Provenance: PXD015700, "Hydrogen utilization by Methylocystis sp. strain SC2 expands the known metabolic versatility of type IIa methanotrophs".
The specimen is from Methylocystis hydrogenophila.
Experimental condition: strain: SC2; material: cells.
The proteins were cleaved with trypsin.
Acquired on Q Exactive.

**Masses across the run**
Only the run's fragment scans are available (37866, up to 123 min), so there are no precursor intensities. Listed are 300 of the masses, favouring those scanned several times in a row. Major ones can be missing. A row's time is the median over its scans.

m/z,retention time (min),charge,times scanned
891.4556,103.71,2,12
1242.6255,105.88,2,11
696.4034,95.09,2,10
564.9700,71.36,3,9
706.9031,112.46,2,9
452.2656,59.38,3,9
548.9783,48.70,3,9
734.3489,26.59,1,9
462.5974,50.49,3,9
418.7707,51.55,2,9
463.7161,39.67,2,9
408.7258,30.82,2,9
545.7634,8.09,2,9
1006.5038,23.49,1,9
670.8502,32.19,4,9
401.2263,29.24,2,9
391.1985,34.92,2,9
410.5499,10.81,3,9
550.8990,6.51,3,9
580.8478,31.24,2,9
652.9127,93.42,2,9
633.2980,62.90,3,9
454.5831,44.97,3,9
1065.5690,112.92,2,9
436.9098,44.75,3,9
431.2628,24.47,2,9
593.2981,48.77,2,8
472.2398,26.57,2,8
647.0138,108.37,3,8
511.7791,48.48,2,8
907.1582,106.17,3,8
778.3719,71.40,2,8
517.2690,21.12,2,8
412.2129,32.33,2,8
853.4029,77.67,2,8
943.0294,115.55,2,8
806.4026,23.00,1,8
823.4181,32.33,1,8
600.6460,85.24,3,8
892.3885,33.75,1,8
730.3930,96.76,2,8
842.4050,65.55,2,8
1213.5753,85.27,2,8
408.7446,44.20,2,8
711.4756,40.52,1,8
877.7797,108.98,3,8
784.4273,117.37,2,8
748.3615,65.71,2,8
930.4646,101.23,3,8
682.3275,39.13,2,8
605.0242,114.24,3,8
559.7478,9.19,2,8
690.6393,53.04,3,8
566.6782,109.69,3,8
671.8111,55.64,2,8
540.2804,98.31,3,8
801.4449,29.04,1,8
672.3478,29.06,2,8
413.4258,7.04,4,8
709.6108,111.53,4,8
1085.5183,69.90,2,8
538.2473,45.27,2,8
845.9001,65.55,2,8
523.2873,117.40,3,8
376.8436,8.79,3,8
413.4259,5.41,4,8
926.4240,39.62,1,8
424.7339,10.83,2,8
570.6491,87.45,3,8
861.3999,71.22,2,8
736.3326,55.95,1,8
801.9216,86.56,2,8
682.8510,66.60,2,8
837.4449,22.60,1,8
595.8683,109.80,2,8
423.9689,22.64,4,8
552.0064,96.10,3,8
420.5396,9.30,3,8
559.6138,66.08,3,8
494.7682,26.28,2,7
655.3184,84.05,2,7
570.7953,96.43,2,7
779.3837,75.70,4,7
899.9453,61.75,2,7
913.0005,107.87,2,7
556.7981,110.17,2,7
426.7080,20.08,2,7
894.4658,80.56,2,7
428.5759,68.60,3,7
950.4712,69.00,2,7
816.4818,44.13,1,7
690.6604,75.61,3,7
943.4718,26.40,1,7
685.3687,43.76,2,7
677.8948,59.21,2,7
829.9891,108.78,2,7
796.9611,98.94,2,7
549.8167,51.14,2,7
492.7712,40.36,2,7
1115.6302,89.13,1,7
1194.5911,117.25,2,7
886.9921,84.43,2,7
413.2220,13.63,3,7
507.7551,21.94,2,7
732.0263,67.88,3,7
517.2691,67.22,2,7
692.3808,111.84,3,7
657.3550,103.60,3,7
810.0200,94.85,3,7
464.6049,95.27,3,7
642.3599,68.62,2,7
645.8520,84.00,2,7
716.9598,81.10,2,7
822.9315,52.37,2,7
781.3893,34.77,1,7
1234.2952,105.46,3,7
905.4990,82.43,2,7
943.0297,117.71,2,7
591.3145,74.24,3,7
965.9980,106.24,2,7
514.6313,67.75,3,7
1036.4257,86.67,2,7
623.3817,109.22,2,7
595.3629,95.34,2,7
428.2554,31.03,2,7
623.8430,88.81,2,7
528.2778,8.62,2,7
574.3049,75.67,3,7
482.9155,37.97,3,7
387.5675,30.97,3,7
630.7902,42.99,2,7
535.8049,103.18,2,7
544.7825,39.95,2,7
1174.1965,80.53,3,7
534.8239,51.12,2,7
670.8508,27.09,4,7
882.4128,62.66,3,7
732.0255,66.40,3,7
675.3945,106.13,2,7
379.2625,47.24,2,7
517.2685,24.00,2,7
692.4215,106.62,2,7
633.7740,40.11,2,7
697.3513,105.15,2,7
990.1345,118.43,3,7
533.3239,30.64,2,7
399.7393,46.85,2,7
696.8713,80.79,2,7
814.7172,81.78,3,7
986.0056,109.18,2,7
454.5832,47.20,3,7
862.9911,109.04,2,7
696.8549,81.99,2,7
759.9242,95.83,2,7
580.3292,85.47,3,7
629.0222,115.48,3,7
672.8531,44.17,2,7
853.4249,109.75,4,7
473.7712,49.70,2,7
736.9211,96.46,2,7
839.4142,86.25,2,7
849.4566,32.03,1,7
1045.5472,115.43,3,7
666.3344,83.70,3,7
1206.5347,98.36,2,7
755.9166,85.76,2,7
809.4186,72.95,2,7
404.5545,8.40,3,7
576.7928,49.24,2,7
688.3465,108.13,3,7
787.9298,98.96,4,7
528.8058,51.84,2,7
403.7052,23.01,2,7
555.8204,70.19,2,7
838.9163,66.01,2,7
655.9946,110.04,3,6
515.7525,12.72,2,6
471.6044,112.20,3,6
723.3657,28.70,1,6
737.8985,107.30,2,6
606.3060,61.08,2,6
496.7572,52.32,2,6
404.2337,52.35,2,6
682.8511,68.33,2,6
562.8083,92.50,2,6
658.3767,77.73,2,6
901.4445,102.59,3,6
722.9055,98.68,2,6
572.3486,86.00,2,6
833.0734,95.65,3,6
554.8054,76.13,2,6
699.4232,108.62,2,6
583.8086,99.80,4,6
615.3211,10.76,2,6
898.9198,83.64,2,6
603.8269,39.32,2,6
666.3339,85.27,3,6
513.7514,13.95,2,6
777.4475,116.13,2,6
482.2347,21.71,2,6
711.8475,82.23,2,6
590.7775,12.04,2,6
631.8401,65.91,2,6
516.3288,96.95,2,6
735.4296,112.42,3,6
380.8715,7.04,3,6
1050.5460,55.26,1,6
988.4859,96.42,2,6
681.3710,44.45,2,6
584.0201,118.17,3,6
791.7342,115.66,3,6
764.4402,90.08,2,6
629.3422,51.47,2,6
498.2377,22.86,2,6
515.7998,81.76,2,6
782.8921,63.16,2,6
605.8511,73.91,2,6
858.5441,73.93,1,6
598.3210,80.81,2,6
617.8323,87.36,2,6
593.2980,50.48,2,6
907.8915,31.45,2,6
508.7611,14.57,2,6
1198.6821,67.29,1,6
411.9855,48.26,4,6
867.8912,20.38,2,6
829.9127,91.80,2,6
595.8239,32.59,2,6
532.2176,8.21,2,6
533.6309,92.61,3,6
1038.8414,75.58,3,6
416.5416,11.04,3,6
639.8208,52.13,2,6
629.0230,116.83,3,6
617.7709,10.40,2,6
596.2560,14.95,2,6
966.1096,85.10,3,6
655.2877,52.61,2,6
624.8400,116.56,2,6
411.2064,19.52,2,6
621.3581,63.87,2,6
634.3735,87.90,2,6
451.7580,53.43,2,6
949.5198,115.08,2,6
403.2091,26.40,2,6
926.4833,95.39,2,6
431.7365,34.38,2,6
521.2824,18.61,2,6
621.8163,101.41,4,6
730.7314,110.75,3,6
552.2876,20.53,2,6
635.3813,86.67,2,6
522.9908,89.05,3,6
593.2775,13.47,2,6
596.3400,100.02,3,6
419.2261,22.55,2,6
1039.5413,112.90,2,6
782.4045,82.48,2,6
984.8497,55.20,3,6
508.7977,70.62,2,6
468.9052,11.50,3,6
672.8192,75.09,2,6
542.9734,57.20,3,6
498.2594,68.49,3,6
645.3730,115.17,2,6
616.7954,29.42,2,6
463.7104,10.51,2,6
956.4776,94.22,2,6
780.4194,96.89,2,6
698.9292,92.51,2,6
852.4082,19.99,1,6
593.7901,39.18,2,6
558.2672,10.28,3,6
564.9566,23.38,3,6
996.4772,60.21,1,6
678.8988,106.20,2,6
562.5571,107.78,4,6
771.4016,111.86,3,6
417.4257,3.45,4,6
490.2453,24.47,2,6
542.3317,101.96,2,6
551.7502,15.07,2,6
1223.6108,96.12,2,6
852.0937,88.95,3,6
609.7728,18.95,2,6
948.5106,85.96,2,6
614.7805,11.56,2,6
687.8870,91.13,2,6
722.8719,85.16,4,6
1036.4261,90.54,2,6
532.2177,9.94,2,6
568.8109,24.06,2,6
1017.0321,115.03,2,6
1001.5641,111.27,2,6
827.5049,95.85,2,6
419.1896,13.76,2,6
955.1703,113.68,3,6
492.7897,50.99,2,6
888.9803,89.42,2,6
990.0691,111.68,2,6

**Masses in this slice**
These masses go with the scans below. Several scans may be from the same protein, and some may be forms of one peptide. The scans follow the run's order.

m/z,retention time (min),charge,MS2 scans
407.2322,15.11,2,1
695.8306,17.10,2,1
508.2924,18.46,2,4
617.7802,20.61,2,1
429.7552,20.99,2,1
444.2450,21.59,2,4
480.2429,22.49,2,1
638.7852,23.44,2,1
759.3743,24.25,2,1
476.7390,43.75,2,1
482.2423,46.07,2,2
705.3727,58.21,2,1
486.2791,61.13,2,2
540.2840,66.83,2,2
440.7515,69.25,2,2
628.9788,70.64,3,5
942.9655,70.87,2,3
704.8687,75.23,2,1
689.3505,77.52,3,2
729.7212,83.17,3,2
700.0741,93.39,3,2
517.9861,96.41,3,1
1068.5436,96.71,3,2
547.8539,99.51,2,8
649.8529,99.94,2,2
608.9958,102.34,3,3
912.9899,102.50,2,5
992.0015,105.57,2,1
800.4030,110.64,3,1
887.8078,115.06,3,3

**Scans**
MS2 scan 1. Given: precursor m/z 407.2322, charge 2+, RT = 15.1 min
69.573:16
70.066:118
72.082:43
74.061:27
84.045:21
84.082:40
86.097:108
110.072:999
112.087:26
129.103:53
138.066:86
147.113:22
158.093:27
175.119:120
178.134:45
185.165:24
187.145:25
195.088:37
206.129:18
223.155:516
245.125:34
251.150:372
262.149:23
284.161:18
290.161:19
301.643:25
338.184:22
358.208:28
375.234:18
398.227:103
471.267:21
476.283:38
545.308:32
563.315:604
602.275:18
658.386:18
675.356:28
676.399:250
Top candidate: HLSTLSR 0.99
Protein: Histidinol dehydrogenase (hisD, A0ABX6ELJ6, Methylocystis rosea)
Identified fragments: 74.06 (immonium T) | 86.10 (immonium L/I) | 110.07 (immonium H) | 112.09 (immonium R-NH3) | 158.09 (y1-NH3) | 175.12 (y1) | 223.16 (a2) | 245.13 (y2-NH3) | 251.15 (b2) | 262.15 (y2) | 338.18 (b3) | 358.21 (y3-NH3) | 375.23 (y3) | 398.23 (prec-H2O²⁺) | 476.28 (y4) | 545.31 (y5-H2O) | 563.32 (y5) | 658.39 (y6-H2O) | 676.40 (y6)

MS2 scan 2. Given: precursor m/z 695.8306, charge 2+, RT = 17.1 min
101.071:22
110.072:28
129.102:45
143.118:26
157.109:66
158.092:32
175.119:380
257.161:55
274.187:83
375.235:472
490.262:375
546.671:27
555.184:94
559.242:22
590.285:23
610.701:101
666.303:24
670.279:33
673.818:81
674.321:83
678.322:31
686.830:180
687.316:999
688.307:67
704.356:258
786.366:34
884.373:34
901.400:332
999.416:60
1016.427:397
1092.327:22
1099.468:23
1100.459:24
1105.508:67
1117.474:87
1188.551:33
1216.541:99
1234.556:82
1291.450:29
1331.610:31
Top candidate: REASQDVDDTVR 0.99
Protein: Histidinol dehydrogenase (hisD, A0ABX6ELJ6, Methylocystis rosea)
Identified fragments: 101.07 (immonium Q) | 157.11 (y1-H2O) | 158.09 (y1-NH3) | 175.12 (y1) | 257.16 (y2-NH3) | 274.19 (y2) | 375.24 (y3) | 490.26 (y4) | 559.24 (b10²⁺) | 670.28 (b6-NH3) | 686.83 (prec-H2O²⁺) | 704.36 (y6) | 884.37 (b8-NH3) | 901.40 (b8) | 1016.43 (b9) | 1099.47 (b10-H2O) | 1105.51 (y10) | 1117.47 (b10) | 1188.55 (a11) | 1216.54 (b11) | 1234.56 (y11)

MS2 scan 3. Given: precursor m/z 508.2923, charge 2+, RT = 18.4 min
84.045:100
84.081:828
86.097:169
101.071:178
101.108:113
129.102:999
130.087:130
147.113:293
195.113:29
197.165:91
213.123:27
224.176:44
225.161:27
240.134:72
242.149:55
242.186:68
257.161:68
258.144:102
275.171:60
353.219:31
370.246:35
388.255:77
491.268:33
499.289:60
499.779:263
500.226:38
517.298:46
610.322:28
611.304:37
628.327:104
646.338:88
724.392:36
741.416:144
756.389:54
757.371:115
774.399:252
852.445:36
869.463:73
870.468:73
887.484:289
Top candidate: KLQEELQK 0.99
Protein: Invasion associated locus B family protein (EHO51_13670, A0A3G8M9Y1, Methylocystis rosea)
Identified fragments: 84.05 (immonium E-H2O) | 84.08 (immonium K-NH3) | 86.10 (immonium L/I) | 101.07 (immonium Q) | 101.11 (a1) | 129.10 (y1-H2O) | 130.09 (y1-NH3) | 147.11 (y1) | 224.18 (b2-H2O) | 225.16 (b2-NH3) | 242.15 (LQ internal) | 242.19 (b2) | 257.16 (y2-H2O) | 258.14 (y2-NH3) | 275.17 (y2) | 353.22 (b3-NH3) | 370.25 (b3) | 388.26 (y3) | 499.29 (b4) | 499.78 (prec-NH3²⁺) | 517.30 (y4) | 610.32 (b5-H2O) | 611.30 (b5-NH3) | 628.33 (b5) | 646.34 (y5) | 724.39 (b6-NH3) | 741.42 (b6) | 756.39 (y6-H2O) | 757.37 (y6-NH3) | 774.40 (y6) | 852.45 (b7-NH3) | 869.46 (b7) | 870.47 (y7-NH3) | 887.48 (y7)

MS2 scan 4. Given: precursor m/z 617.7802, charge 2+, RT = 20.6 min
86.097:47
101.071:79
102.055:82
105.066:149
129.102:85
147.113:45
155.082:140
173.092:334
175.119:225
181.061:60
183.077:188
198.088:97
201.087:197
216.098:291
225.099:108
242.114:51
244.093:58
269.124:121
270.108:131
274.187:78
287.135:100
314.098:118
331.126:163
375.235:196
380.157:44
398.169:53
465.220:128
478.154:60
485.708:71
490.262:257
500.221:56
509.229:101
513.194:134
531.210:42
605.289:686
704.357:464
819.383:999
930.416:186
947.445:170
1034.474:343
Against scan 2, this peptide measures about 156.10 Da lighter. Recurring here: scan 2's y1, y2, y3, y4 and y6.
Top candidate: EASQDVDDTVR 0.99
Protein: Histidinol dehydrogenase (hisD, A0ABX6ELJ6, Methylocystis rosea)
Identified fragments: 101.07 (immonium Q) | 102.06 (a1) | 173.09 (a2) | 175.12 (y1) | 183.08 (b2-H2O) | 198.09 (SQ-H2O internal) | 201.09 (b2) | 216.10 (SQ internal) | 244.09 (QD internal) | 269.12 (ASQ-H2O internal) | 270.11 (b3-H2O) | 274.19 (y2) | 287.14 (ASQ internal) | 331.13 (SQD internal) | 375.24 (y3) | 398.17 (b4-H2O) | 465.22 (y8-H2O²⁺) | 490.26 (y4) | 509.23 (y9-NH3²⁺) | 513.19 (b5-H2O) | 531.21 (b5) | 605.29 (y5) | 704.36 (y6) | 819.38 (y7) | 930.42 (y8-NH3) | 947.45 (y8) | 1034.47 (y9)

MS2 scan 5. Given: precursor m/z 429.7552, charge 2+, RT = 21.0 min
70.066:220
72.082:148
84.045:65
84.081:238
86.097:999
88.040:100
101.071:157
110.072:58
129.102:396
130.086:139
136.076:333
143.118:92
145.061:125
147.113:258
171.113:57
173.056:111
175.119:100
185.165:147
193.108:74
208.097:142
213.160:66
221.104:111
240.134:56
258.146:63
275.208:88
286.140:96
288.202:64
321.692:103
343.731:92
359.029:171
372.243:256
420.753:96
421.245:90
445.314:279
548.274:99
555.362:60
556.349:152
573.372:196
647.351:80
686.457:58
Top candidate: DGLQGLKK 0.99
Protein: SRPBCC family protein (F7D13_08065, A0ABX6EGT5, Methylocystis rosea)
Identified fragments: 84.05 (immonium Q-NH3) | 84.08 (immonium K-NH3) | 86.10 (immonium L/I) | 88.04 (a1) | 101.07 (immonium Q) | 129.10 (y1-H2O) | 130.09 (y1-NH3) | 143.12 (GL-CO internal) | 145.06 (a2) | 147.11 (y1) | 171.11 (GL internal) | 173.06 (b2) | 258.15 (a3) | 275.21 (y2) | 286.14 (b3) | 343.73 (y6²⁺) | 372.24 (y7²⁺) | 420.75 (prec-H2O²⁺) | 421.25 (prec-NH3²⁺) | 445.31 (y4) | 556.35 (y5-NH3) | 573.37 (y5) | 686.46 (y6)

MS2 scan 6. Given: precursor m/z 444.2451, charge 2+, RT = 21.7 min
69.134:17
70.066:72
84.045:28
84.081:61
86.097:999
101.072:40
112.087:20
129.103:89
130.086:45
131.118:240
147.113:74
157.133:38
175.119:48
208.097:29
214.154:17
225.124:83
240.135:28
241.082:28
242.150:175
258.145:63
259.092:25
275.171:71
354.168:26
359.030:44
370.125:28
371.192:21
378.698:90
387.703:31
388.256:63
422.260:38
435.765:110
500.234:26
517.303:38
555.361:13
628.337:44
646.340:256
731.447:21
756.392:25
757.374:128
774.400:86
Relative to scan 3, this peptide measures about 128.09 Da lighter. Shared peaks include scan 3's y1, y2, y3, y4, y5 and y6. Moved by the same mass: scan 3's b3 to 242.15 (b2 here), b4 to 371.19 (b3 here), b5 to 500.23 (b4 here).
Top candidate: LQEELQK 0.99
Protein: Invasion associated locus B family protein (EHO51_13670, A0A3G8M9Y1, Methylocystis rosea)
Identified fragments: 84.05 (immonium E-H2O) | 84.08 (immonium K-NH3) | 86.10 (immonium L/I) | 101.07 (immonium Q) | 129.10 (y1-H2O) | 130.09 (y1-NH3) | 147.11 (y1) | 214.15 (a2) | 225.12 (b2-NH3) | 241.08 (EE-H2O internal) | 242.15 (b2) | 258.15 (y2-NH3) | 259.09 (EE internal) | 275.17 (y2) | 354.17 (b3-NH3) | 371.19 (b3) | 378.70 (y6-H2O²⁺) | 387.70 (y6²⁺) | 388.26 (y3) | 500.23 (b4) | 517.30 (y4) | 646.34 (y5) | 756.39 (y6-H2O) | 757.37 (y6-NH3) | 774.40 (y6)

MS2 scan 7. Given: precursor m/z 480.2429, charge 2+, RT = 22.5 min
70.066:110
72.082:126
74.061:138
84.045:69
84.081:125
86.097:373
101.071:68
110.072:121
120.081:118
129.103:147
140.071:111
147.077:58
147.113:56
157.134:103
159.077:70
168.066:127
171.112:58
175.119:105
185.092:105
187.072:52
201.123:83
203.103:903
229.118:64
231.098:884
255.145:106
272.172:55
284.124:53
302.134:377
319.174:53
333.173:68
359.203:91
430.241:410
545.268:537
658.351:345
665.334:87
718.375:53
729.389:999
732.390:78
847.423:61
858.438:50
Top candidate: TEALDASPR 0.99
Protein: Fatty acid hydroxylase (EHO51_09970, A0A3G8M582, Methylocystis rosea)
Identified fragments: 70.07 (immonium P) | 74.06 (a1) | 84.05 (immonium E-H2O) | 86.10 (immonium L/I) | 159.08 (AS internal) | 175.12 (y1) | 185.09 (SP internal) | 187.07 (DA internal) | 201.12 (LD-CO internal) | 203.10 (a2) | 229.12 (LD internal) | 231.10 (b2) | 255.15 (y2-NH3) | 272.17 (y2) | 284.12 (b3-H2O) | 302.13 (b3) | 359.20 (y3) | 430.24 (y4) | 545.27 (y5) | 658.35 (y6) | 729.39 (y7) | 858.44 (y8)

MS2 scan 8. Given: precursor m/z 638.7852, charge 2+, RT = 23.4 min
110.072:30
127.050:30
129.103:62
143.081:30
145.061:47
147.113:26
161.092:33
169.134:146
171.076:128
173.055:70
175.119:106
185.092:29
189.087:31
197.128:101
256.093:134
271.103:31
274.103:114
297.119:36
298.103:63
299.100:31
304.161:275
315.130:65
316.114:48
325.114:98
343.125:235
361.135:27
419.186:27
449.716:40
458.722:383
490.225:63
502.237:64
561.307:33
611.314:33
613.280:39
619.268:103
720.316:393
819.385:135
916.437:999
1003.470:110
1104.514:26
Top candidate: GDTSPVTEADER 0.99
Protein: 3'(2'),5'-bisphosphate nucleotidase CysQ (cysQ, A0ABX6EHP0, Methylocystis rosea)
Identified fragments: 145.06 (a2) | 161.09 (TS-CO internal) | 169.13 (PV-CO internal) | 171.08 (TS-H2O internal) | 173.06 (b2) | 175.12 (y1) | 185.09 (SP internal) | 189.09 (TS internal) | 197.13 (PV internal) | 256.09 (b3-H2O) | 274.10 (b3) | 298.10 (EAD-H2O internal) | 304.16 (y2) | 316.11 (EAD internal) | 343.13 (b4-H2O) | 361.14 (b4) | 419.19 (y3) | 449.72 (y8-H2O²⁺) | 458.72 (y8²⁺) | 490.23 (y4) | 502.24 (y9²⁺) | 613.28 (PVTEAD internal) | 619.27 (y5) | 720.32 (y6) | 819.39 (y7) | 916.44 (y8) | 1003.47 (y9) | 1104.51 (y10)

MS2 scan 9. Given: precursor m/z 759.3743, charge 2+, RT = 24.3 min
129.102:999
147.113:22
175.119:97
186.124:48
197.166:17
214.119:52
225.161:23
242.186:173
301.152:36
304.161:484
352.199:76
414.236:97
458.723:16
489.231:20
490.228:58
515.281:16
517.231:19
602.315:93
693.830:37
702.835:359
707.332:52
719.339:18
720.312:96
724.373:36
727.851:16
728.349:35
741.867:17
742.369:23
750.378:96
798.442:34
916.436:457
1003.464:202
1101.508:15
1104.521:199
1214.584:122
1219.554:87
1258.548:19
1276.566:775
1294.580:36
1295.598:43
Against scan 8, the neutral mass is about 241.18 Da heavier. The peaks in common include that scan's y1, y2, y4, y6, y8, y8²⁺, y9 and y10. Shifted by that mass: scan 8's b2 to 414.24 (b4 here), b3 to 515.28 (b5 here), b4 to 602.32 (b6 here).
Top candidate: LKGDTSPVTEADER 0.99
Protein: 3'(2'),5'-bisphosphate nucleotidase CysQ (cysQ, A0ABX6EHP0, Methylocystis rosea)
Identified fragments: 175.12 (y1) | 186.12 (KG internal) | 225.16 (b2-NH3) | 242.19 (b2) | 301.15 (KGD internal) | 304.16 (y2) | 414.24 (b4) | 458.72 (y8²⁺) | 490.23 (y4) | 515.28 (b5) | 602.32 (b6) | 693.83 (y13-H2O²⁺) | 702.84 (y13²⁺) | 720.31 (y6) | 750.38 (prec-H2O²⁺) | 798.44 (b8) | 916.44 (y8) | 1003.46 (y9) | 1104.52 (y10) | 1214.58 (b12) | 1219.55 (y11) | 1258.55 (y12-H2O) | 1276.57 (y12)

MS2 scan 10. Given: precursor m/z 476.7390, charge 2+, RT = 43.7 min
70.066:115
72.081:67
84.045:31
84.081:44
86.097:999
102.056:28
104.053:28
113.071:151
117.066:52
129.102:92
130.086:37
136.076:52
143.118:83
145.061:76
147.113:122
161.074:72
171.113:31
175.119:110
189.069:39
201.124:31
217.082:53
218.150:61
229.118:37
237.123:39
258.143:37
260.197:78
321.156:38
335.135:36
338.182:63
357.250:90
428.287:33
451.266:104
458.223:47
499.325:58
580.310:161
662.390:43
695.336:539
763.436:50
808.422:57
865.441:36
Top candidate: SGIDEIYR 0.99
Protein: Histidinol dehydrogenase (hisD, A0ABX6ELJ6, Methylocystis rosea)
Identified fragments: 84.05 (immonium E-H2O) | 86.10 (immonium L/I) | 102.06 (immonium E) | 117.07 (a2) | 136.08 (immonium Y) | 143.12 (GI-CO internal) | 145.06 (b2) | 171.11 (GI internal) | 175.12 (y1) | 201.12 (ID-CO internal) | 229.12 (ID internal) | 258.14 (b3) | 321.16 (y2-NH3) | 338.18 (y2) | 451.27 (y3) | 580.31 (y4) | 695.34 (y5) | 808.42 (y6) | 865.44 (y7)

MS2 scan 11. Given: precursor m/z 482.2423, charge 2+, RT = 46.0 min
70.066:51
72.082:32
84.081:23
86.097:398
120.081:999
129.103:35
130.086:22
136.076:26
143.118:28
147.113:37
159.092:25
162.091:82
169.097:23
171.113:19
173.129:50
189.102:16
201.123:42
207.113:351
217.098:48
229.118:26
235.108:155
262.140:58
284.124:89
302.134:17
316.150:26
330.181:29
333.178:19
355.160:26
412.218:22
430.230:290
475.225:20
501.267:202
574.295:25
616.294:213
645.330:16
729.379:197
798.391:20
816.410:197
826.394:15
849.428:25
Top candidate: FSIDKGAPE 0.98
Protein: Invasion associated locus B family protein (EHO51_13670, A0A3G8M9Y1, Methylocystis rosea)
Identified fragments: 70.07 (immonium P) | 84.08 (immonium K-NH3) | 86.10 (immonium L/I) | 120.08 (immonium F) | 169.10 (AP internal) | 173.13 (SI-CO internal) | 201.12 (SI internal) | 207.11 (a2) | 217.10 (b2-H2O) | 229.12 (ID internal) | 235.11 (b2) | 316.15 (y3) | 330.18 (b3-H2O) | 355.16 (y4-H2O) | 501.27 (y5) | 616.29 (y6) | 729.38 (y7)

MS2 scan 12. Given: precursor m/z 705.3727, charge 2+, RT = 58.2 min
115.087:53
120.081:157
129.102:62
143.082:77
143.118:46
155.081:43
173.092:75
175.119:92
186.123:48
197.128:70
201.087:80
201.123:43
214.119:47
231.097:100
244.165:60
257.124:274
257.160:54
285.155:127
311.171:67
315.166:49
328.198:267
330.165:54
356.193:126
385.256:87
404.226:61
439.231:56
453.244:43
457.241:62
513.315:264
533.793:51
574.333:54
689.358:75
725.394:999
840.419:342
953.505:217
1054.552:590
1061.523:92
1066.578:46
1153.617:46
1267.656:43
Top candidate: AAGGVTLDPDGAPLR 0.99
Protein: 3'(2'),5'-bisphosphate nucleotidase CysQ (cysQ, A0ABX6EHP0, Methylocystis rosea)
Identified fragments: 115.09 (a2) | 143.08 (b2) | 175.12 (y1) | 201.12 (VT internal) | 214.12 (GGV internal) | 257.12 (b4) | 285.16 (AGGV internal) | 315.17 (GGVT internal) | 328.20 (a5) | 330.17 (TLD internal) | 356.19 (b5) | 385.26 (y3) | 439.23 (b6-H2O) | 457.24 (b6) | 513.32 (y5) | 725.39 (y7) | 840.42 (y8) | 953.51 (y9) | 1054.55 (y10) | 1153.62 (y11) | 1267.66 (y13)

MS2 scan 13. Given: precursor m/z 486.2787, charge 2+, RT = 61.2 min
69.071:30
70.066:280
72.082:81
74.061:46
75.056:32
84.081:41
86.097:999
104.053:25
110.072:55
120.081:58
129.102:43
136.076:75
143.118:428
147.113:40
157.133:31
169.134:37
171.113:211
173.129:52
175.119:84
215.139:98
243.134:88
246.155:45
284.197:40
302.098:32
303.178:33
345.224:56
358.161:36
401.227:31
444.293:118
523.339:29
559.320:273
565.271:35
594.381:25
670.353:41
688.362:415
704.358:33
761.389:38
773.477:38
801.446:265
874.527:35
Top candidate: GIIEDVVAR 0.99
Protein: Histidinol dehydrogenase (hisD, A0ABX6ELJ6, Methylocystis rosea)
Identified fragments: 72.08 (immonium V) | 86.10 (immonium L/I) | 143.12 (a2) | 171.11 (b2) | 175.12 (y1) | 215.14 (IE-CO internal) | 243.13 (IE internal) | 246.16 (y2) | 284.20 (b3) | 345.22 (y3) | 358.16 (IED internal) | 401.23 (y7²⁺) | 444.29 (y4) | 559.32 (y5) | 670.35 (y6-H2O) | 688.36 (y6) | 801.45 (y7)
Likely interfering peptide: RGVPIATPVFDGAR, 3+, precursor 485.94. Ions: 303.18 (y3) | 523.34 (b5) | 565.27 (y5) | 761.39 (y7)

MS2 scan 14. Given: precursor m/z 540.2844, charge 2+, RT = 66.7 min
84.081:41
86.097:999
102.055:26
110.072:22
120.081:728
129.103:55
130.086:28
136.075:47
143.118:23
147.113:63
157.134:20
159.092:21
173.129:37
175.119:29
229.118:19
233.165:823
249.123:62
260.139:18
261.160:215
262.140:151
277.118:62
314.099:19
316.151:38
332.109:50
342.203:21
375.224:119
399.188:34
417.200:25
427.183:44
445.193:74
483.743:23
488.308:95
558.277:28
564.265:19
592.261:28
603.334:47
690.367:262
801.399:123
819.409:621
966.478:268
Top candidate: LFESDLLDK 0.99
Protein: Fatty acid hydroxylase (EHO51_09970, A0A3G8M582, Methylocystis rosea)
Identified fragments: 84.08 (immonium K-NH3) | 86.10 (immonium L/I) | 102.06 (immonium E) | 120.08 (immonium F) | 129.10 (y1-H2O) | 130.09 (y1-NH3) | 147.11 (y1) | 229.12 (DL internal) | 233.17 (a2) | 249.12 (FE-CO internal) | 261.16 (b2) | 262.14 (y2) | 277.12 (FE internal) | 314.10 (ESD-H2O internal) | 316.15 (SDL internal) | 332.11 (ESD internal) | 342.20 (DLL internal) | 375.22 (y3) | 445.19 (ESDL internal) | 483.74 (y8²⁺) | 488.31 (y4) | 564.27 (a5) | 592.26 (b5) | 603.33 (y5) | 690.37 (y6) | 801.40 (y7-H2O) | 819.41 (y7) | 966.48 (y8)

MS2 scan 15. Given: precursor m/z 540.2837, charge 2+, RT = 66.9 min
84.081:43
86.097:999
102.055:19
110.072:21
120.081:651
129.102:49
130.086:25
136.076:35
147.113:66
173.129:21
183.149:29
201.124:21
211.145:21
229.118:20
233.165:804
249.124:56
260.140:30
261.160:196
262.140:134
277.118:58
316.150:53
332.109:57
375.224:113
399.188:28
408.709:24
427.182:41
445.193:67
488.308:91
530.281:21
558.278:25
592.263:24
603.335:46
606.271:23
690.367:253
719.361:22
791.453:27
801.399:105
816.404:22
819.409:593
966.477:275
Same precursor as scan 14 and at about the same time. Shared peaks include that scan's y1, y2, y3, y4, y5, y6, y7 and y8.
Top candidate: LFESDLLDK 0.99
Protein: Fatty acid hydroxylase (EHO51_09970, A0A3G8M582, Methylocystis rosea)
Identified fragments: 84.08 (immonium K-NH3) | 86.10 (immonium L/I) | 102.06 (immonium E) | 120.08 (immonium F) | 129.10 (y1-H2O) | 130.09 (y1-NH3) | 147.11 (y1) | 201.12 (DL-CO internal) | 229.12 (DL internal) | 233.17 (a2) | 249.12 (FE-CO internal) | 261.16 (b2) | 262.14 (y2) | 277.12 (FE internal) | 316.15 (SDL internal) | 332.11 (ESD internal) | 375.22 (y3) | 445.19 (ESDL internal) | 488.31 (y4) | 592.26 (b5) | 603.34 (y5) | 690.37 (y6) | 801.40 (y7-H2O) | 819.41 (y7) | 966.48 (y8)

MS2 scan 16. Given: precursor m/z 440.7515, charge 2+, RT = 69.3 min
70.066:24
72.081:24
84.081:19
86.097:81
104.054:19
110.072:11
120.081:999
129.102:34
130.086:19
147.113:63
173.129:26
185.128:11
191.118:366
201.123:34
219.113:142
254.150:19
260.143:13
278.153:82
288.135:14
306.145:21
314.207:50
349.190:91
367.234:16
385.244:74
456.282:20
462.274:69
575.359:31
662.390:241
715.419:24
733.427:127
Top candidate: FASLLAMK 0.99
Protein: Histidinol dehydrogenase (hisD, A0ABX6ELJ6, Methylocystis rosea)
Identified fragments: 84.08 (immonium K-NH3) | 86.10 (immonium L/I) | 104.05 (immonium M) | 120.08 (immonium F) | 129.10 (y1-H2O) | 130.09 (y1-NH3) | 147.11 (y1) | 173.13 (SL-CO internal) | 185.13 (LA internal) | 191.12 (a2) | 201.12 (SL internal) | 219.11 (b2) | 260.14 (y2-H2O) | 278.15 (y2) | 288.14 (b3-H2O) | 306.15 (b3) | 314.21 (SLL internal) | 349.19 (y3) | 385.24 (ASLL internal) | 462.27 (y4) | 575.36 (y5) | 662.39 (y6) | 715.42 (y7-H2O) | 733.43 (y7)

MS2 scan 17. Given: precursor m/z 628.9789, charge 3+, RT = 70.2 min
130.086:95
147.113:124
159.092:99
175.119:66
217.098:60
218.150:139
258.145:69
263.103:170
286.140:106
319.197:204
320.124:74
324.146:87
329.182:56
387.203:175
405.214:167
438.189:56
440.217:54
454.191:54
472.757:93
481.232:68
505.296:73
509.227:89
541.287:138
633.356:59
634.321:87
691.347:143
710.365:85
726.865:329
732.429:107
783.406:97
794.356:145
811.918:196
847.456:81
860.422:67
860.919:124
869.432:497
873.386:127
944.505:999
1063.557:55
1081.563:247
Top candidate: FDGLANWHPDVQSVTAK 0.99
Protein: SRPBCC family protein (F7D13_08065, A0ABX6EGT5, Methylocystis rosea)
Identified fragments: 130.09 (y1-NH3) | 147.11 (y1) | 159.09 (immonium W) | 218.15 (y2) | 263.10 (b2) | 286.14 (DGL internal) | 319.20 (y3) | 320.12 (b3) | 324.15 (WH internal) | 438.19 (NWH internal) | 440.22 (PDVQ internal) | 472.76 (y9²⁺) | 505.30 (y5) | 509.23 (ANWH internal) | 541.29 (y10²⁺) | 633.36 (y6) | 634.32 (y11²⁺) | 691.35 (y12²⁺) | 726.87 (y13²⁺) | 732.43 (y7) | 783.41 (y14²⁺) | 811.92 (y15²⁺) | 847.46 (y8) | 860.42 (y16-H2O²⁺) | 860.92 (y16-H2O²⁺ 13C) | 869.43 (y16²⁺) | 944.51 (y9) | 1063.56 (y10-H2O) | 1081.56 (y10)

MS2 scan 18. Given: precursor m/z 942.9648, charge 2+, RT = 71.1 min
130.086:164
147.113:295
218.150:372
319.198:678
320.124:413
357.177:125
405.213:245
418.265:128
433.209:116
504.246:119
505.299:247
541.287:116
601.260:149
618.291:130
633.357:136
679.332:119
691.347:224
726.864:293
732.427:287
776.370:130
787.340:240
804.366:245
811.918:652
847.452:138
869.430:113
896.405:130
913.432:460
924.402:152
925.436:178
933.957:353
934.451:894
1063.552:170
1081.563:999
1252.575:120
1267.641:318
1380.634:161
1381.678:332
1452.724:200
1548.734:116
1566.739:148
Same neutral mass as scan 17, at another charge. Recurring here: that scan's y7, y8, y10, y10²⁺, y12²⁺, y13²⁺, y15²⁺ and y16²⁺.
Top candidate: FDGLANWHPDVQSVTAK 0.98
Protein: SRPBCC family protein (F7D13_08065, A0ABX6EGT5, Methylocystis rosea)
Identified fragments: 130.09 (y1-NH3) | 147.11 (y1) | 218.15 (y2) | 319.20 (y3) | 320.12 (b3) | 357.18 (DGLA internal) | 405.21 (a4) | 418.27 (y4) | 433.21 (b4) | 504.25 (b5) | 505.30 (y5) | 541.29 (y10²⁺) | 601.26 (b6-NH3) | 618.29 (b6) | 633.36 (y6) | 691.35 (y12²⁺) | 726.86 (y13²⁺) | 732.43 (y7) | 776.37 (a7) | 787.34 (b7-NH3) | 804.37 (b7) | 811.92 (y15²⁺) | 847.45 (y8) | 869.43 (y16²⁺) | 924.40 (b8-NH3) | 933.96 (prec-H2O²⁺) | 934.45 (prec-NH3²⁺) | 1063.55 (y10-H2O) | 1081.56 (y10) | 1252.58 (b11) | 1267.64 (y11) | 1380.63 (b12) | 1381.68 (y12) | 1452.72 (y13) | 1548.73 (b14-H2O) | 1566.74 (b14)

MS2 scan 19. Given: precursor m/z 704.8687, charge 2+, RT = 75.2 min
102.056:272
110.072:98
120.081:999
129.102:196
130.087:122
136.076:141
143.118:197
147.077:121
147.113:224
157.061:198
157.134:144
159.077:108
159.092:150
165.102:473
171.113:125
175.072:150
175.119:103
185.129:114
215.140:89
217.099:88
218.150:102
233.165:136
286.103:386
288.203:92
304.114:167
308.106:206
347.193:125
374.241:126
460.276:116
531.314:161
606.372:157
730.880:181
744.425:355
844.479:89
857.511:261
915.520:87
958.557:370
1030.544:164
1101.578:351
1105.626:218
Top candidate: none found

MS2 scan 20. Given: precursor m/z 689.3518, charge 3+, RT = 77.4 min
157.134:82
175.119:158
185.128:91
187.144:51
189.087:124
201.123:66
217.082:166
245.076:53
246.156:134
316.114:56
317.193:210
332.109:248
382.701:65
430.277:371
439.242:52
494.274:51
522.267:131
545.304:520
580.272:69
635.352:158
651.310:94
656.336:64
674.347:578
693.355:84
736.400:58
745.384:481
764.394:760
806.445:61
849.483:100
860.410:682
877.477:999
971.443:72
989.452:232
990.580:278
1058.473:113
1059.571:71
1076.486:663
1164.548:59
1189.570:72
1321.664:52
Top candidate: IAAEHLEIISEDAEDLAAR 0.99
Protein: Histidinol dehydrogenase (hisD, A0ABX6ELJ6, Methylocystis rosea)
Identified fragments: 157.13 (a2) | 175.12 (y1) | 185.13 (b2) | 189.09 (SE-CO internal) | 201.12 (IS internal) | 217.08 (SE internal) | 245.08 (ED internal) | 246.16 (y2) | 316.11 (EDA internal) | 317.19 (y3) | 332.11 (SED internal) | 382.70 (b7²⁺) | 430.28 (y4) | 439.24 (b8²⁺) | 494.27 (a5) | 522.27 (b5) | 545.30 (y5) | 635.35 (b6) | 656.34 (y6-H2O) | 674.35 (y6) | 736.40 (a7) | 745.38 (y7) | 764.39 (b7) | 849.48 (a8) | 860.41 (y8) | 877.48 (b8) | 971.44 (y9-H2O) | 989.45 (y9) | 1058.47 (y10-H2O) | 1076.49 (y10) | 1189.57 (y11) | 1321.66 (b12)

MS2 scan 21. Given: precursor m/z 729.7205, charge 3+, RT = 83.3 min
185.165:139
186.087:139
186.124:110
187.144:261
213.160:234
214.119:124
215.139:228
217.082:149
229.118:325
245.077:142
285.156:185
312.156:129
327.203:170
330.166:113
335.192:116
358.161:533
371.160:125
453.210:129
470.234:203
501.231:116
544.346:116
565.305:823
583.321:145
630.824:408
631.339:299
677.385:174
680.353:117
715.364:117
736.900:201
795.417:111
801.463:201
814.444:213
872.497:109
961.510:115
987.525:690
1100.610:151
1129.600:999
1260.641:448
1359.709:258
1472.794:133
Top candidate: unidentified

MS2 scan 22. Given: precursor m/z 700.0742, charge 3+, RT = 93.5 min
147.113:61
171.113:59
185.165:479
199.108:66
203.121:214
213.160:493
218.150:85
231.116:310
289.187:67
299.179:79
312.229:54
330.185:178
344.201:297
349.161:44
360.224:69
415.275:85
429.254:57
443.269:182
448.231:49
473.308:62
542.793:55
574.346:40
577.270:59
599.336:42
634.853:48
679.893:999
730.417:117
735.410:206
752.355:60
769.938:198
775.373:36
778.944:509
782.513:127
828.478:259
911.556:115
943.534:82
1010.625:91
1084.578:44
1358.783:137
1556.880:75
Top candidate: IVMVVPTPGGHVEPLVLAAAK 0.99
Protein: Histidinol dehydrogenase (hisD, A0ABX6ELJ6, Methylocystis rosea)
Identified fragments: 147.11 (y1) | 171.11 (PT-CO internal) | 185.17 (a2) | 199.11 (PT internal) | 203.12 (VM-CO internal) | 213.16 (b2) | 218.15 (y2) | 231.12 (VM internal) | 289.19 (y3) | 330.19 (VMV internal) | 344.20 (b3) | 349.16 (PGGH internal) | 360.22 (y4) | 415.28 (a4) | 429.25 (VMVV internal) | 443.27 (b4) | 448.23 (PGGHV internal) | 473.31 (y5) | 574.35 (y11²⁺) | 577.27 (PGGHVE internal) | 679.89 (y14²⁺) | 730.42 (y15²⁺) | 769.94 (y16-H2O²⁺) | 778.94 (y16²⁺) | 782.51 (y8) | 828.48 (y17²⁺) | 911.56 (y9) | 943.53 (y19²⁺) | 1010.63 (y10) | 1358.78 (y14) | 1556.88 (y16)

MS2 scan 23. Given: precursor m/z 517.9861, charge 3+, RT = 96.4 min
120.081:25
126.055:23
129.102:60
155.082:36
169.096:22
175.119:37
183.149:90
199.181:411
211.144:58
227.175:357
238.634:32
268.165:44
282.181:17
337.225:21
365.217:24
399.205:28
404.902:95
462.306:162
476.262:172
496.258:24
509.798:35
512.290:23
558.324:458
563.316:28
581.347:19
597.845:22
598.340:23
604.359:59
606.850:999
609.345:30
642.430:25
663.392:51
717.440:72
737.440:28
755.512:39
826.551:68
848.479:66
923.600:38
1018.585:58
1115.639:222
Top candidate: LLLPPGLMLKPGFR 0.99
Protein: Invasion associated locus B family protein (EHO51_13670, A0A3G8M9Y1, Methylocystis rosea)
Identified fragments: 120.08 (immonium F) | 155.08 (PG internal) | 175.12 (y1) | 199.18 (a2) | 227.18 (b2) | 238.63 (y4²⁺) | 268.17 (PGL internal) | 365.22 (LPPG internal) | 399.21 (PGLM internal) | 404.90 (y11³⁺) | 476.26 (y4) | 496.26 (PPGLM internal) | 509.80 (y9²⁺) | 512.29 (PGLML internal) | 558.32 (y10²⁺) | 598.34 (y11-NH3²⁺) | 604.36 (y5) | 606.85 (y11²⁺) | 609.35 (PPGLML internal) | 663.39 (y12²⁺) | 717.44 (y6) | 848.48 (y7) | 1018.59 (y9) | 1115.64 (y10)
Likely interfering peptide: IPALQLILR, 2+, precursor 518.85. Ions: 211.14 (b2) | 282.18 (b3) | 642.43 (y5) | 755.51 (y6) | 826.55 (y7) | 923.60 (y8)

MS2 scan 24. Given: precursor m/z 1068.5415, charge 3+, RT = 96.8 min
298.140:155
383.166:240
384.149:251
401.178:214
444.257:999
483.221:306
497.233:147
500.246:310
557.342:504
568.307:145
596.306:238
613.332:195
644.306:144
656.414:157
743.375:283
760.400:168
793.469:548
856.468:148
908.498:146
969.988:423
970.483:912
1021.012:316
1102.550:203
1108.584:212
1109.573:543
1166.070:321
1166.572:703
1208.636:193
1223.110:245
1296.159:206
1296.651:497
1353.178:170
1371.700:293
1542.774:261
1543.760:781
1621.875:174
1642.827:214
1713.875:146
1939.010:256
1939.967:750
Top candidate: VSNAGAIFIGAYTPEAVGDYVGGSNHVLPTAR 0.90
Protein: Histidinol dehydrogenase (hisD, A0ABX6ELJ6, Methylocystis rosea)
Identified fragments: 298.14 (PEA internal) | 444.26 (y4) | 483.22 (b6-NH3) | 500.25 (b6) | 557.34 (y5) | 596.31 (b7-NH3) | 613.33 (b7) | 656.41 (y6) | 743.38 (y14²⁺) | 760.40 (b8) | 793.47 (y7) | 856.47 (b9-NH3) | 969.99 (y19²⁺) | 970.48 (y19²⁺ 13C) | 1108.58 (y11) | 1166.07 (y23²⁺) | 1166.57 (y23²⁺ 13C) | 1296.16 (y25²⁺) | 1296.65 (y25²⁺ 13C) | 1371.70 (b28-H2O²⁺) | 1542.77 (y15) | 1543.76 (y31-H2O²⁺)

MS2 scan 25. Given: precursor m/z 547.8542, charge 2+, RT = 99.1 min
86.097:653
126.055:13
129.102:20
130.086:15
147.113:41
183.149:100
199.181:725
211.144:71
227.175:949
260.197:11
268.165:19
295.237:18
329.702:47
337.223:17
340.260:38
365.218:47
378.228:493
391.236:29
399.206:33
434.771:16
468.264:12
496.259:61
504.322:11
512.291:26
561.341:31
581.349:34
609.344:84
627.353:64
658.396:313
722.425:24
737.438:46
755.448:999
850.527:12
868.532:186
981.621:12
Relative to scan 23, the neutral mass is about 457.24 Da lighter. The peaks in common include that scan's b2. Moved by the same mass: scan 23's y5 to 147.11 (y1 here), y6 to 260.20 (y2 here), y7 to 391.24 (y3 here), y9 to 561.34 (y5 here), y10 to 658.40 (y6 here).
Top candidate: LLLPPGLMLK 0.99
Protein: Invasion associated locus B family protein (EHO51_13670, A0A3G8M9Y1, Methylocystis rosea)
Identified fragments: 86.10 (immonium L/I) | 129.10 (y1-H2O) | 130.09 (y1-NH3) | 147.11 (y1) | 183.15 (LP-CO internal) | 199.18 (a2) | 211.14 (LP internal) | 227.18 (b2) | 260.20 (y2) | 268.17 (PGL internal) | 329.70 (y6²⁺) | 340.26 (b3) | 365.22 (LPPG internal) | 378.23 (y7²⁺) | 391.24 (y3) | 399.21 (PGLM internal) | 434.77 (y8²⁺) | 496.26 (PPGLM internal) | 504.32 (y4) | 512.29 (PGLML internal) | 561.34 (y5) | 609.34 (PPGLML internal) | 658.40 (y6) | 755.45 (y7) | 868.53 (y8) | 981.62 (y9)

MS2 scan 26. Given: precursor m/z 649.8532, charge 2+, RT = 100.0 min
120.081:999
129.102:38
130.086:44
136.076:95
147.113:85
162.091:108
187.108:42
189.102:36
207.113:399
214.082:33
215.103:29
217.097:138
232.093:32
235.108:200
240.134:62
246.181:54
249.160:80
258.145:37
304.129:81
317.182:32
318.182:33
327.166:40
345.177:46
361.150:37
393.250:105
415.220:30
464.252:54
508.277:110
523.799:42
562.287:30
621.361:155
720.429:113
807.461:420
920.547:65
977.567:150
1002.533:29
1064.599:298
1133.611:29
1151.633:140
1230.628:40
Top candidate: FSSGLSVLDFVK 0.99
Protein: Histidinol dehydrogenase (hisD, A0ABX6ELJ6, Methylocystis rosea)
Identified fragments: 120.08 (immonium F) | 129.10 (y1-H2O) | 130.09 (y1-NH3) | 147.11 (y1) | 187.11 (SV internal) | 207.11 (a2) | 214.08 (SSG-H2O internal) | 217.10 (b2-H2O) | 232.09 (SSG internal) | 235.11 (b2) | 240.13 (SGL-H2O internal) | 246.18 (y2) | 258.15 (SGL internal) | 304.13 (b3-H2O) | 345.18 (SSGL internal) | 361.15 (b4-H2O) | 393.25 (y3) | 415.22 (SVLD internal) | 508.28 (y4) | 523.80 (y10-H2O²⁺) | 621.36 (y5) | 720.43 (y6) | 807.46 (y7) | 920.55 (y8) | 977.57 (y9) | 1064.60 (y10) | 1133.61 (y11-H2O) | 1151.63 (y11)

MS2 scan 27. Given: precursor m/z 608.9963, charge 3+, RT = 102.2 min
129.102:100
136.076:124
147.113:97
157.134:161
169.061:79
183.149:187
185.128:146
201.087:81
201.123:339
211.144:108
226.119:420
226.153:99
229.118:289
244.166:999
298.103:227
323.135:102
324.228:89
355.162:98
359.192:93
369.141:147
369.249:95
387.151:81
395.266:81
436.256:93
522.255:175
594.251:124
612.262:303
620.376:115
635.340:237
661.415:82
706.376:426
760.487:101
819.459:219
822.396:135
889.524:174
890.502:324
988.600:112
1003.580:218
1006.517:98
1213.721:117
Top candidate: EGEAPQPLLALAIYDPK 0.99
Protein: Invasion associated locus B family protein (EHO51_13670, A0A3G8M9Y1, Methylocystis rosea)
Identified fragments: 129.10 (y1-H2O) | 136.08 (immonium Y) | 147.11 (y1) | 157.13 (LA-CO internal) | 169.06 (b2-H2O) | 183.15 (PL-CO internal) | 185.13 (LA internal) | 201.09 (EA internal) | 211.14 (PL internal) | 226.12 (PQ internal) | 226.15 (y2-H2O) | 244.17 (y2) | 298.10 (b3-H2O) | 324.23 (PLL internal) | 355.16 (GEAP internal) | 359.19 (y3) | 369.14 (b4-H2O) | 369.25 (LALA internal) | 387.15 (b4) | 395.27 (PLLA internal) | 436.26 (PQPL internal) | 522.26 (y4) | 594.25 (b6-H2O) | 612.26 (b6) | 620.38 (PQPLLA internal) | 635.34 (y5) | 706.38 (y6) | 819.46 (y7) | 822.40 (b8) | 890.50 (y8) | 1003.58 (y9) | 1006.52 (b10) | 1213.72 (y11)

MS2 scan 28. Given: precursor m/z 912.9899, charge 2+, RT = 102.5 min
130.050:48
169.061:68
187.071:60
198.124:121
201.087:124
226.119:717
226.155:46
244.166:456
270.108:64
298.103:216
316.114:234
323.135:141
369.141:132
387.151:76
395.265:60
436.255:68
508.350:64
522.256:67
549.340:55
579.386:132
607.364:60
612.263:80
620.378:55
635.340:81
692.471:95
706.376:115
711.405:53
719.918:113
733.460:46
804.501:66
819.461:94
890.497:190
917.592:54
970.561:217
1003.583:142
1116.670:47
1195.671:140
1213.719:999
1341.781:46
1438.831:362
Same neutral mass as scan 27, in a different charge state and at about the same time. The peaks in common include scan 27's y2, y4, y5, y6, y7, y8, y9 and y11.
Top candidate: EGEAPQPLLALAIYDPK 0.99
Protein: Invasion associated locus B family protein (EHO51_13670, A0A3G8M9Y1, Methylocystis rosea)
Identified fragments: 169.06 (b2-H2O) | 187.07 (b2) | 198.12 (PQ-CO internal) | 201.09 (EA internal) | 226.12 (PQ internal) | 226.16 (y2-H2O) | 244.17 (y2) | 298.10 (b3-H2O) | 316.11 (b3) | 369.14 (b4-H2O) | 387.15 (b4) | 395.27 (PLLA internal) | 436.26 (PQPL internal) | 508.35 (PLLAL internal) | 522.26 (y4) | 549.34 (PQPLL internal) | 579.39 (PLLALA internal) | 607.36 (y11²⁺) | 612.26 (b6) | 620.38 (PQPLLA internal) | 635.34 (y5) | 706.38 (y6) | 711.41 (y13-NH3²⁺) | 719.92 (y13²⁺) | 819.46 (y7) | 890.50 (y8) | 1003.58 (y9) | 1116.67 (y10) | 1213.72 (y11) | 1341.78 (y12) | 1438.83 (y13)

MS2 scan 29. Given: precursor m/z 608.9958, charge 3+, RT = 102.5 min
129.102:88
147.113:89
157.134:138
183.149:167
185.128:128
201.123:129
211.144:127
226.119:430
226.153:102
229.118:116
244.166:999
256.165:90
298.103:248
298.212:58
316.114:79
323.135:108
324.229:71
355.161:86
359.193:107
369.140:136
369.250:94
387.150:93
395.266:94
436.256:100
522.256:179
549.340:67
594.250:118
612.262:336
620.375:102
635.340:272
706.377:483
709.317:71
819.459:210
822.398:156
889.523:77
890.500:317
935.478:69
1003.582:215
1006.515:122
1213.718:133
The same neutral mass as scan 28, in a different charge state and at about the same time. Shared peaks include that scan's y2, y4, y5, y6, y7, y8, y9 and y11.
Top candidate: EGEAPQPLLALAIYDPK 0.99
Protein: Invasion associated locus B family protein (EHO51_13670, A0A3G8M9Y1, Methylocystis rosea)
Identified fragments: 129.10 (y1-H2O) | 147.11 (y1) | 157.13 (LA-CO internal) | 183.15 (PL-CO internal) | 185.13 (LA internal) | 211.14 (PL internal) | 226.12 (PQ internal) | 226.15 (y2-H2O) | 244.17 (y2) | 256.17 (ALA internal) | 298.10 (b3-H2O) | 298.21 (LLA internal) | 316.11 (b3) | 324.23 (PLL internal) | 355.16 (GEAP internal) | 359.19 (y3) | 369.14 (b4-H2O) | 369.25 (LALA internal) | 387.15 (b4) | 395.27 (PLLA internal) | 436.26 (PQPL internal) | 522.26 (y4) | 549.34 (PQPLL internal) | 594.25 (b6-H2O) | 612.26 (b6) | 620.38 (PQPLLA internal) | 635.34 (y5) | 706.38 (y6) | 709.32 (b7) | 819.46 (y7) | 822.40 (b8) | 890.50 (y8) | 935.48 (b9) | 1003.58 (y9) | 1006.52 (b10) | 1213.72 (y11)

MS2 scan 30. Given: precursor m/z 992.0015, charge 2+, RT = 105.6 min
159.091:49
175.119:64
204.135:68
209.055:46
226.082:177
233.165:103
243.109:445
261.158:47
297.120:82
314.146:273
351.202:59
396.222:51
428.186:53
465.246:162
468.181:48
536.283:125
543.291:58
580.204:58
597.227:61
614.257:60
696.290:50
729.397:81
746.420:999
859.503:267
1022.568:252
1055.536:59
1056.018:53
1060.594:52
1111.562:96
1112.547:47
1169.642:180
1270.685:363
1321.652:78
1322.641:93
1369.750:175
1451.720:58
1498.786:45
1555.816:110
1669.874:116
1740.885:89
Top candidate: NQANGEVTFYLPLANFGK 0.99
Protein: Invasion associated locus B family protein (EHO51_13670, A0A3G8M9Y1, Methylocystis rosea)
Identified fragments: 204.14 (y2) | 226.08 (b2-NH3) | 243.11 (b2) | 297.12 (b3-NH3) | 314.15 (b3) | 351.20 (y3) | 396.22 (PLAN internal) | 428.19 (b4) | 465.25 (y4) | 468.18 (b5-NH3) | 536.28 (y5) | 543.29 (PLANF internal) | 597.23 (b6-NH3) | 614.26 (b6) | 696.29 (b7-NH3) | 729.40 (y7-NH3) | 746.42 (y7) | 859.50 (y8) | 1022.57 (y9) | 1169.64 (y10) | 1270.69 (y11) | 1369.75 (y12) | 1498.79 (y13) | 1555.82 (y14) | 1669.87 (y15) | 1740.89 (y16)

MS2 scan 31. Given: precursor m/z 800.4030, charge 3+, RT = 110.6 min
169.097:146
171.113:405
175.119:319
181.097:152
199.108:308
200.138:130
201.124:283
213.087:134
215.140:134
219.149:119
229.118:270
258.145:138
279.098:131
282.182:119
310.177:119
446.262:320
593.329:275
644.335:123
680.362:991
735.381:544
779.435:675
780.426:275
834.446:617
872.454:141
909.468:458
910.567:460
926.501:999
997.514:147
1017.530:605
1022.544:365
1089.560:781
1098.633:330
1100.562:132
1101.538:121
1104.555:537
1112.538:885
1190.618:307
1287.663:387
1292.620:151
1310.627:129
Top candidate: KPFSFQVYDPTYFVSFGLEK 0.99
Protein: DUF1007 family protein (F7D13_04960, A0ABX6EHJ9, Methylocystis rosea)
Identified fragments: 171.11 (GL internal) | 181.10 (PT-H2O internal) | 199.11 (PT internal) | 213.09 (DP internal) | 258.15 (y2-H2O) | 279.10 (YD internal) | 446.26 (y4) | 593.33 (y5) | 644.34 (y11²⁺) | 680.36 (y6) | 735.38 (b6) | 779.44 (y7) | 834.45 (b7) | 909.47 (y8-NH3) | 926.50 (y8) | 997.51 (b8) | 1089.56 (y9) | 1112.54 (b9) | 1190.62 (y10) | 1287.66 (y11) | 1292.62 (b11-H2O) | 1310.63 (b11)

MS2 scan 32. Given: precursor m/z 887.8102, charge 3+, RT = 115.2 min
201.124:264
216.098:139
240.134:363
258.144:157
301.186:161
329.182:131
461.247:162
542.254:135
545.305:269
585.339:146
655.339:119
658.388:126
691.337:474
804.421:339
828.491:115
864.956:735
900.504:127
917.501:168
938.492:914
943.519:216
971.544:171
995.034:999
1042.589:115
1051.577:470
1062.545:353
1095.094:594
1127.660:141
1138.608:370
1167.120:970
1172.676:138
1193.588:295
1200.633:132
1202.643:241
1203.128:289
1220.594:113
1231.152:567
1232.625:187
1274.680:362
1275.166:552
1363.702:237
Top candidate: unassigned

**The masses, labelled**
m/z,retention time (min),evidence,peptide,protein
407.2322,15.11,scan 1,HLSTLSR,hisD
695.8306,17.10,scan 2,REASQDVDDTVR,hisD
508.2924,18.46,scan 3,KLQEELQK,Invasion associated locus B family protein (A0A3G8M9Y1)
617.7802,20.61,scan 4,EASQDVDDTVR,hisD
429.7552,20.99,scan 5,DGLQGLKK,SRPBCC family protein (A0ABX6EGT5)
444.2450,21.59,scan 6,LQEELQK,Invasion associated locus B family protein (A0A3G8M9Y1)
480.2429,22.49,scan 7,TEALDASPR,Fatty acid hydroxylase (A0A3G8M582)
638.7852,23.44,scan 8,GDTSPVTEADER,cysQ
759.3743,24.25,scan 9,LKGDTSPVTEADER,cysQ
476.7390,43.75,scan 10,SGIDEIYR,hisD
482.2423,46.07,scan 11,FSIDKGAPE,Invasion associated locus B family protein (A0A3G8M9Y1)
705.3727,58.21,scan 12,AAGGVTLDPDGAPLR,cysQ
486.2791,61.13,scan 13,GIIEDVVAR,hisD
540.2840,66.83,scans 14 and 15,LFESDLLDK,Fatty acid hydroxylase (A0A3G8M582)
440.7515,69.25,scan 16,FASLLAMK,hisD
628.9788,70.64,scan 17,FDGLANWHPDVQSVTAK,SRPBCC family protein (A0ABX6EGT5)
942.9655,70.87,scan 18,FDGLANWHPDVQSVTAK,SRPBCC family protein (A0ABX6EGT5)
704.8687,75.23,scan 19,unassigned,-
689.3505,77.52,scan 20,IAAEHLEIISEDAEDLAAR,hisD
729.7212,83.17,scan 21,unassigned,-
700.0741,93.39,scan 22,IVMVVPTPGGHVEPLVLAAAK,hisD
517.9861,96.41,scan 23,LLLPPGLMLKPGFR,Invasion associated locus B family protein (A0A3G8M9Y1)
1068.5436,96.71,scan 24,VSNAGAIFIGAYTPEAVGDYVGGSNHVLPTAR,hisD
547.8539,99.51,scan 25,LLLPPGLMLK,Invasion associated locus B family protein (A0A3G8M9Y1)
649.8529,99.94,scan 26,FSSGLSVLDFVK,hisD
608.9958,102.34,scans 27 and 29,EGEAPQPLLALAIYDPK,Invasion associated locus B family protein (A0A3G8M9Y1)
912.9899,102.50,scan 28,EGEAPQPLLALAIYDPK,Invasion associated locus B family protein (A0A3G8M9Y1)
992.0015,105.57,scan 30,NQANGEVTFYLPLANFGK,Invasion associated locus B family protein (A0A3G8M9Y1)
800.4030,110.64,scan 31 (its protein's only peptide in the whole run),KPFSFQVYDPTYFVSFGLEK,DUF1007 family protein (A0ABX6EHJ9) (rests on one peptide)
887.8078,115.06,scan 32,unassigned,-

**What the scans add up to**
- Scans 1, 2, 4, 10, 13, 16, 20, 22, 24 and 26: 10 peptides of Histidinol dehydrogenase (hisD, A0ABX6ELJ6, Methylocystis rosea). These scans cover residues 16-44, 157-177, 179-186, 288-294, 324-374 and 378-389 of its 433 residues.
- Scans 3, 6, 11, 23, 25, 27, 28, 29 and 30: 7 peptides of Invasion associated locus B family protein (EHO51_13670, A0A3G8M9Y1, Methylocystis rosea). These scans cover residues 83-99, 108-130, 168-185 and 203-210 of its 236 residues.
- Scans 5, 17 and 18: 2 peptides of SRPBCC family protein (F7D13_08065, A0ABX6EGT5, Methylocystis rosea). These scans cover residues 46-62 and 162-169 of its 174 residues.
- Scans 7, 14 and 15: 2 peptides of Fatty acid hydroxylase (EHO51_09970, A0A3G8M582, Methylocystis rosea). These scans cover residues 7-24 of its 215 residues.
- Scans 8, 9 and 12: 3 peptides of 3'(2'),5'-bisphosphate nucleotidase CysQ (cysQ, A0ABX6EHP0, Methylocystis rosea). These scans cover residues 47-60 and 242-256 of its 285 residues.